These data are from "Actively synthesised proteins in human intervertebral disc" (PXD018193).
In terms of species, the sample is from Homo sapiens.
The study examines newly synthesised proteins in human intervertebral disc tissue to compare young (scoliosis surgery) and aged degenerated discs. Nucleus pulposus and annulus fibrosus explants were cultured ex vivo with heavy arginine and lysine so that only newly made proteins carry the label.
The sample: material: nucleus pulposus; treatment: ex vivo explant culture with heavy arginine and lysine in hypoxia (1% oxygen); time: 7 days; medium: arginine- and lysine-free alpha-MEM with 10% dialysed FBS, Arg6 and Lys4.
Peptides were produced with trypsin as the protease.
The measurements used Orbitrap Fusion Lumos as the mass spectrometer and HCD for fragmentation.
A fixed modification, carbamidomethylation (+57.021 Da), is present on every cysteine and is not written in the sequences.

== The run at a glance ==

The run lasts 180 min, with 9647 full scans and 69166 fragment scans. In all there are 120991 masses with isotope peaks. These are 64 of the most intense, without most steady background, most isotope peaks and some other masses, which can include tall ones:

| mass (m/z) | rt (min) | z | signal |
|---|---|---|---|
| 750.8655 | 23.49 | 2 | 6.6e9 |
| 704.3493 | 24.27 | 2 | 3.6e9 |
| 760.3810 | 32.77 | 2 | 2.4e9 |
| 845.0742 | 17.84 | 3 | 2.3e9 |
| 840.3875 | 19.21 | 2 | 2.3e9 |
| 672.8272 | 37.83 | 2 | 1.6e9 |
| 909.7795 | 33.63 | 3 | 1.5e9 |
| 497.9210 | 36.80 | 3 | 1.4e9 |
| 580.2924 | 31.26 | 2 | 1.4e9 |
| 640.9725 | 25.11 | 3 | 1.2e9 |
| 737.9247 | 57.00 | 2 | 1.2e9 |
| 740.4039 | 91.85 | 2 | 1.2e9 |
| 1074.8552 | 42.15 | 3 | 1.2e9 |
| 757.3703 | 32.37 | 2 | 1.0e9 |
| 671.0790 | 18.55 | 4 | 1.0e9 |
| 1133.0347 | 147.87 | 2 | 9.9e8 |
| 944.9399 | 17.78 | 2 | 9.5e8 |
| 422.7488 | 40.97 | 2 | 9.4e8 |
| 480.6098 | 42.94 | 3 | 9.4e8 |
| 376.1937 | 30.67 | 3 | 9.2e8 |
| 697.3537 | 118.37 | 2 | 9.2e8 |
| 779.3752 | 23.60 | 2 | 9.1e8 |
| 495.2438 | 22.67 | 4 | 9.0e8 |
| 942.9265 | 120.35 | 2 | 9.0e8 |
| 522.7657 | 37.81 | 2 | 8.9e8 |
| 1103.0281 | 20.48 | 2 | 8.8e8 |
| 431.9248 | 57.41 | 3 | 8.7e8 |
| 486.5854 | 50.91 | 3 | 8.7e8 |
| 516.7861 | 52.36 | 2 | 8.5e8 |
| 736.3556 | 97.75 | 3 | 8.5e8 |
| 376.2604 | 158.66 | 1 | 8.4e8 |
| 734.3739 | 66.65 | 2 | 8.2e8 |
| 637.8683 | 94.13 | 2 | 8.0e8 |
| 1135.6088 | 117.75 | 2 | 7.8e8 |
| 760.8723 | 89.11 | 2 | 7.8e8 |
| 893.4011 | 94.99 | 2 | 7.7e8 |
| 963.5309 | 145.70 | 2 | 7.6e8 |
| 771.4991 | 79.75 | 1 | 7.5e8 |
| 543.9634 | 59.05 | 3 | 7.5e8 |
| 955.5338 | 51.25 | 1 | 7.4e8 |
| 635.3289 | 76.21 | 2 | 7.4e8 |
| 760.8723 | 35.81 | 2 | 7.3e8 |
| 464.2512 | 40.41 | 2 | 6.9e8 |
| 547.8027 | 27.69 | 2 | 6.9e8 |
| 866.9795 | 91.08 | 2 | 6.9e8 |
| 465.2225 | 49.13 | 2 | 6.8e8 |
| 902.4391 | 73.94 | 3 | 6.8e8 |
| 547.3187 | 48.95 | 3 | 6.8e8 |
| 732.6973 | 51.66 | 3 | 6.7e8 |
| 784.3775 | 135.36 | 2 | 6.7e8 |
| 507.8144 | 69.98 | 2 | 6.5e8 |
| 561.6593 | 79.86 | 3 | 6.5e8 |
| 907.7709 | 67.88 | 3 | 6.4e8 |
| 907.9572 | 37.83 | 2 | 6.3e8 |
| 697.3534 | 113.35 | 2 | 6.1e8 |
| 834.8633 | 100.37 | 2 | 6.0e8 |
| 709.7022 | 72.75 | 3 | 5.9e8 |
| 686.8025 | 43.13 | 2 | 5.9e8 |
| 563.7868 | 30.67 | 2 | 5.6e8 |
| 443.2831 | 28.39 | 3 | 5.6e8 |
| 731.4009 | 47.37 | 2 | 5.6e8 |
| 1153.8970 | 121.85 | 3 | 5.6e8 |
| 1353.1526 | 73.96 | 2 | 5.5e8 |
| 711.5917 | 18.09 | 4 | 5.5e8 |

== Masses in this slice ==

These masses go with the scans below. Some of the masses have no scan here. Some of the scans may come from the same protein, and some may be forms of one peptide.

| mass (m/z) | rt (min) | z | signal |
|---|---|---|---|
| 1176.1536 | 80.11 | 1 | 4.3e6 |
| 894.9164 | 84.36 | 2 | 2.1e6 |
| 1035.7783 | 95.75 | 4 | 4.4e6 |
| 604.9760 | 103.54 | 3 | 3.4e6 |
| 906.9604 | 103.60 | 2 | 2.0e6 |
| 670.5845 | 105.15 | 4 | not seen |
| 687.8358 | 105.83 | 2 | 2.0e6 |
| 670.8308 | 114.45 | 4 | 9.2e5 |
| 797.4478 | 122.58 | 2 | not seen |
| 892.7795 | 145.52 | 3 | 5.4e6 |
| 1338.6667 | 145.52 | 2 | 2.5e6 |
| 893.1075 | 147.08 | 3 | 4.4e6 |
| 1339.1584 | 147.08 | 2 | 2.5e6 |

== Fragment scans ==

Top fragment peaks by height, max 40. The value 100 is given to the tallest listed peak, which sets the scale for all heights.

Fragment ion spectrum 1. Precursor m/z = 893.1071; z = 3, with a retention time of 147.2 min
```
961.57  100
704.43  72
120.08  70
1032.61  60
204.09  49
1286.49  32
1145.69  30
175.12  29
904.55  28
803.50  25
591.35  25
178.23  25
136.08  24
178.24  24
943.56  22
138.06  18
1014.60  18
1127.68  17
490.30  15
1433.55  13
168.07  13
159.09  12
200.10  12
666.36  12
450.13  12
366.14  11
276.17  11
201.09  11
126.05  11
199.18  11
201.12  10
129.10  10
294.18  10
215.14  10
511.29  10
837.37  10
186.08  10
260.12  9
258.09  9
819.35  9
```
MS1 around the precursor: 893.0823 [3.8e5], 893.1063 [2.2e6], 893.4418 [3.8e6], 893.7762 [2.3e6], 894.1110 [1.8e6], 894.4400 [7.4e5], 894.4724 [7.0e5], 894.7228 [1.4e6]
Peptide: TGTLEGN(deam)YCSSDFVLAGTVITTITR (prob. 90%)
Source protein: Procollagen C-endopeptidase enhancer 2 (PCOLCE2, Q9UKZ9)
Explained peaks:
* 175.12 = y1
* 276.17 = y2
* 490.30 = y4
* 591.35 = y5
* 704.43 = y6
* 803.50 = y7
* 904.55 = y8
* 961.57 = y9
* 1032.61 = y10
* 1145.69 = y11
* 260.12 = b3
* 837.37 = b8
* 1286.49 = b12
* 1433.55 = b13
* 943.56 = y9-H2O
* 1014.60 = y10-H2O
* 1127.68 = y11-H2O
* 819.35 = b8-H2O
* 201.12 = int TV
* 215.14 = int TL
* 450.13 = int CSSD
* 120.08 = immonium F
* 136.08 = immonium Y

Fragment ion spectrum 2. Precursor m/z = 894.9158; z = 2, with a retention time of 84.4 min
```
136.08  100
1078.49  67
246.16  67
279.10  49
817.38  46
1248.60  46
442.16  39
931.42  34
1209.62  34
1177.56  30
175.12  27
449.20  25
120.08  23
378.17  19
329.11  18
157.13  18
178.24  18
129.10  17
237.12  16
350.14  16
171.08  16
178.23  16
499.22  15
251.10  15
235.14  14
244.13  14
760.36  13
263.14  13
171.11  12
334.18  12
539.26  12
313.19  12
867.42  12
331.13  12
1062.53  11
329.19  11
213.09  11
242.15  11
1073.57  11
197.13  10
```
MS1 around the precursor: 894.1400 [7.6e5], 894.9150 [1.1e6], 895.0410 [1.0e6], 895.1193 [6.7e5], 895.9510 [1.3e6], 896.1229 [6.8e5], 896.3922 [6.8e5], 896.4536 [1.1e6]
Peptide: YDYVAVFNGGEVNDAR (prob. 99%)
Source protein: Procollagen C-endopeptidase enhancer 2 (PCOLCE2, Q9UKZ9)
Explained peaks:
* 175.12 = y1
* 246.16 = y2
* 760.36 = y7
* 817.38 = y8
* 931.42 = y9
* 1078.49 = y10
* 1177.56 = y11
* 1248.60 = y12
* 279.10 = b2
* 442.16 = b3
* 251.10 = a2
* 171.11 = int VA
* 235.14 = int YV-CO
* 263.14 = int YV
* 334.18 = int YVA
* 378.17 = int DYV
* 449.20 = int DYVA
* 120.08 = immonium F
* 136.08 = immonium Y

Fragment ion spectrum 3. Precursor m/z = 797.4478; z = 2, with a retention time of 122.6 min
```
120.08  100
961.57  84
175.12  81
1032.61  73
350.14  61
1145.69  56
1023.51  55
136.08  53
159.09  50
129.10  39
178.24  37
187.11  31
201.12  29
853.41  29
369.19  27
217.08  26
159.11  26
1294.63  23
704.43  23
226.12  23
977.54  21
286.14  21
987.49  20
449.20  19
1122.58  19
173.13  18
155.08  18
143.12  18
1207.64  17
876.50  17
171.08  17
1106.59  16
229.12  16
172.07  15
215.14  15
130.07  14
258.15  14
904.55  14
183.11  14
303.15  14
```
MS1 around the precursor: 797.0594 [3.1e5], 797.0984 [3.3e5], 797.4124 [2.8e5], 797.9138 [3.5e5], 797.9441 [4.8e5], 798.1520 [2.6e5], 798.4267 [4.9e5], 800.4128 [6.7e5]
Against scan 1, this peptide measures about 1083.42 Da lighter. The peaks in common include that scan's y1, y6, y8, y9, y10 and y11. Shifted by that mass: scan 1's b13 to 350.14 (b3 here).
Peptide: SDFVLAGTVITTITR (prob. 99%)
Source protein: Procollagen C-endopeptidase enhancer 2 (PCOLCE2, Q9UKZ9)
Explained peaks:
* 175.12 = y1
* 704.43 = y6
* 904.55 = y8
* 961.57 = y9
* 1032.61 = y10
* 1145.69 = y11
* 350.14 = b3
* 449.20 = b4
* 173.13 = int TV-CO
* 183.11 = int TV-H2O
* 201.12 = int TV
* 215.14 = int IT
* 258.15 = int GTV
* 120.08 = immonium F

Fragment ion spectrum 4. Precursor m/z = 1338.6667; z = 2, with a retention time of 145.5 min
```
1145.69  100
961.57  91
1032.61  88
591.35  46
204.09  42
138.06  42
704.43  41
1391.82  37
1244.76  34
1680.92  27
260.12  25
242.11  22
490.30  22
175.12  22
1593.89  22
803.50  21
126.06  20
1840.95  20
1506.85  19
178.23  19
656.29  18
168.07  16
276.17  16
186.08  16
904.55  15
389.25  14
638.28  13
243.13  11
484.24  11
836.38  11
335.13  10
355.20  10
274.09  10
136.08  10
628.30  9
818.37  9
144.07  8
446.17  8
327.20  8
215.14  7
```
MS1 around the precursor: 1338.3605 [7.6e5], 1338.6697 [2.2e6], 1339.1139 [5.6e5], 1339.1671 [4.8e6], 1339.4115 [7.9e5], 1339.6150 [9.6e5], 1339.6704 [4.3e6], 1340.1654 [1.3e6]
Against scan 1, this peptide measures about 0.98 Da lighter. Shared peaks include scan 1's y4, y5, y6, y7, y8, y9, y10 and y11. Moved by the same mass: that scan's b8 to 836.38.
Peptide: TGTLEGNYCSSDFVLAGTVITTITR (prob. 99%)
Source protein: Procollagen C-endopeptidase enhancer 2 (PCOLCE2, Q9UKZ9)
Explained peaks:
* 175.12 = y1
* 276.17 = y2
* 389.25 = y3
* 490.30 = y4
* 591.35 = y5
* 704.43 = y6
* 803.50 = y7
* 904.55 = y8
* 961.57 = y9
* 1032.61 = y10
* 1145.69 = y11
* 1244.76 = y12
* 1391.82 = y13
* 1506.85 = y14
* 1593.89 = y15
* 1680.92 = y16
* 1840.95 = y17
* 260.12 = b3
* 836.38 = b8
* 242.11 = b3-H2O
* 355.20 = b4-H2O
* 484.24 = b5-H2O
* 656.29 = b7-NH3
* 818.37 = b8-H2O
* 215.14 = int TL
* 243.13 = int LE
* 335.13 = int GNY
* 136.08 = immonium Y

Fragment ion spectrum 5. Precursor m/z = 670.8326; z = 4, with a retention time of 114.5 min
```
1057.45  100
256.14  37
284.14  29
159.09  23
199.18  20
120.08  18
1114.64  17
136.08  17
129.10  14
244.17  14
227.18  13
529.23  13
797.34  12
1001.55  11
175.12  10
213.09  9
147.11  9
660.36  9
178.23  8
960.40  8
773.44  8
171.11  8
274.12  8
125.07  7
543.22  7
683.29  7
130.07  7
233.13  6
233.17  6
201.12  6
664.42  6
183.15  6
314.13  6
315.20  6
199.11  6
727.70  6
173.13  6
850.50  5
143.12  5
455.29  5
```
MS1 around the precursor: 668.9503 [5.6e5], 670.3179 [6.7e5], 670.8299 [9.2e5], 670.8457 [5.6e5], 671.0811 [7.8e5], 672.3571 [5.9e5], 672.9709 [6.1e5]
Peptide: TPN(deam)WPDRDYPAGVTCVWHIVAPK (prob. 40%)
Source protein: Procollagen C-endopeptidase enhancer 2 (PCOLCE2, Q9UKZ9), if the peptide is right
Explained peaks:
* 147.11 = y1
* 244.17 = y2
* 315.20 = y3
* 664.42 = y6
* 850.50 = y7
* 727.70 = y19 3+
* 199.11 = b2
* 314.13 = b3
* 129.10 = y1-H2O
* 171.11 = a2
* 136.08 = immonium Y
* 159.09 = immonium W

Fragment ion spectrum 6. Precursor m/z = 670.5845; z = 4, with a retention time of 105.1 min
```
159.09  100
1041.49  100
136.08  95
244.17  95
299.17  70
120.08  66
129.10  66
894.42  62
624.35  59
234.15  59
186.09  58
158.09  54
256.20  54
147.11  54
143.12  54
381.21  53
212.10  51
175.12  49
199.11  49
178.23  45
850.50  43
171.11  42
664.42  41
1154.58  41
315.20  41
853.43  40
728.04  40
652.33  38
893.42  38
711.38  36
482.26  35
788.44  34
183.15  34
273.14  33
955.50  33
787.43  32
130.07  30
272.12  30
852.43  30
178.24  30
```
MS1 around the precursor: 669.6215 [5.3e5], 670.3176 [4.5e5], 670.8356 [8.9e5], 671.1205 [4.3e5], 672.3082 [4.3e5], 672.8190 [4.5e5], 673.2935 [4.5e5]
Peptide: TPNWPDRDYPAGVTCVWHIVAPK (prob. 90%)
Source protein: Procollagen C-endopeptidase enhancer 2 (PCOLCE2, Q9UKZ9)
Explained peaks:
* 147.11 = y1
* 244.17 = y2
* 315.20 = y3
* 664.42 = y6
* 850.50 = y7
* 199.11 = b2
* 129.10 = y1-H2O
* 171.11 = a2
* 136.08 = immonium Y
* 159.09 = immonium W

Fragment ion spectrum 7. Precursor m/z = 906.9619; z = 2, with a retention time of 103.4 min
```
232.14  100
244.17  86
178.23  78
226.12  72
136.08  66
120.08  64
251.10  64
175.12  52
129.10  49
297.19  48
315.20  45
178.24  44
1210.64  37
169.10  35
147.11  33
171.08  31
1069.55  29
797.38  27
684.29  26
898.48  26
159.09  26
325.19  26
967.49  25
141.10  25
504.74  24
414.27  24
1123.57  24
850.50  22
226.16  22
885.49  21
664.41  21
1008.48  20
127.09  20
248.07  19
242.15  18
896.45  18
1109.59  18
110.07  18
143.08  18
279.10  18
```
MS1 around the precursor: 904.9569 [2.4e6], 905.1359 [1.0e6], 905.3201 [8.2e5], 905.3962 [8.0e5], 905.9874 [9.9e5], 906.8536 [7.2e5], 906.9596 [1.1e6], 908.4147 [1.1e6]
Relative to scan 6, the neutral mass is about 866.40 Da lighter. The peaks in common include scan 6's y1, y2, y3, y6 and y7.
Peptide: DYPAGVTCVWHIVAPK (prob. 99%)
Source protein: Procollagen C-endopeptidase enhancer 2 (PCOLCE2, Q9UKZ9)
Explained peaks:
* 147.11 = y1
* 244.17 = y2
* 315.20 = y3
* 414.27 = y4
* 664.41 = y6
* 850.50 = y7
* 1109.59 = y9
* 1210.64 = y10
* 279.10 = b2
* 129.10 = y1-H2O
* 226.16 = y2-H2O
* 297.19 = y3-H2O
* 251.10 = a2
* 226.12 = int PAG
* 325.19 = int PAGV
* 110.07 = immonium H
* 136.08 = immonium Y
* 159.09 = immonium W

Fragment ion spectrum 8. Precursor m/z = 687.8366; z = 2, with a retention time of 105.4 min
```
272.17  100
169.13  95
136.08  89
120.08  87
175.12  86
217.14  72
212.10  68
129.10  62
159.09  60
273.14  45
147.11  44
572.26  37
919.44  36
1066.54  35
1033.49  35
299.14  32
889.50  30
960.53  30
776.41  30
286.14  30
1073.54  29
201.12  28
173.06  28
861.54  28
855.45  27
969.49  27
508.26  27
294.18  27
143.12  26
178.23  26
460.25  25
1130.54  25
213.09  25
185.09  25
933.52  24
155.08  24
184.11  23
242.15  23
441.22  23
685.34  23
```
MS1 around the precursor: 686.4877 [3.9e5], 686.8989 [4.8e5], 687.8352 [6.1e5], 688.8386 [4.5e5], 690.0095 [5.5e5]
Peptide: IMPNSFIMM(ox)FK (prob. 95%)
Source protein: Procollagen C-endopeptidase enhancer 2 (PCOLCE2, Q9UKZ9)
Explained peaks:
* 147.11 = y1
* 294.18 = y2
* 441.22 = y3
* 572.26 = y4
* 685.34 = y5
* 919.44 = y7
* 1033.49 = y8
* 1130.54 = y9
* 129.10 = y1-H2O
* 508.26 = y4-CH4SO
* 855.45 = y7-CH4SO
* 969.49 = y8-CH4SO
* 1066.54 = y9-CH4SO
* 217.14 = a2
* 299.14 = int PNS
* 120.08 = immonium F

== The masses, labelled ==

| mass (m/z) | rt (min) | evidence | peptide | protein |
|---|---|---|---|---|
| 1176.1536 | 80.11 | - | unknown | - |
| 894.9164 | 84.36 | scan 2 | YDYVAVFNGGEVNDAR | PCOLCE2 |
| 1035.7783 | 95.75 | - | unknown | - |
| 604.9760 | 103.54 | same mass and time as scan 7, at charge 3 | DYPAGVTCVWHIVAPK | PCOLCE2 |
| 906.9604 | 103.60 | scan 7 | DYPAGVTCVWHIVAPK | PCOLCE2 |
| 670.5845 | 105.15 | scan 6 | TPNWPDRDYPAGVTCVWHIVAPK | PCOLCE2 |
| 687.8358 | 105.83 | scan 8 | IMPNSFIMM(ox)FK | PCOLCE2 |
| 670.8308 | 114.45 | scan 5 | TPN(deam)WPDRDYPAGVTCVWHIVAPK (only a guess) | PCOLCE2, if the peptide is right |
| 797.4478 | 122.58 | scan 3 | SDFVLAGTVITTITR | PCOLCE2 |
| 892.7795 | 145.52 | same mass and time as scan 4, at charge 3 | TGTLEGNYCSSDFVLAGTVITTITR | PCOLCE2 |
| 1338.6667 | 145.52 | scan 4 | TGTLEGNYCSSDFVLAGTVITTITR | PCOLCE2 |
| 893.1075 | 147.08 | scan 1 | TGTLEGN(deam)YCSSDFVLAGTVITTITR | PCOLCE2 |
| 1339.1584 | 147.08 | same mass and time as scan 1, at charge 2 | TGTLEGN(deam)YCSSDFVLAGTVITTITR | PCOLCE2 |

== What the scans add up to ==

- Scans 1, 2, 3, 4, 6, 7 and 8: 6 peptides of Procollagen C-endopeptidase enhancer 2 (PCOLCE2, Q9UKZ9). These scans cover residues 167-189, 210-225, 304-328 and 390-400 of its 415 residues. Scan 5 may belong here too.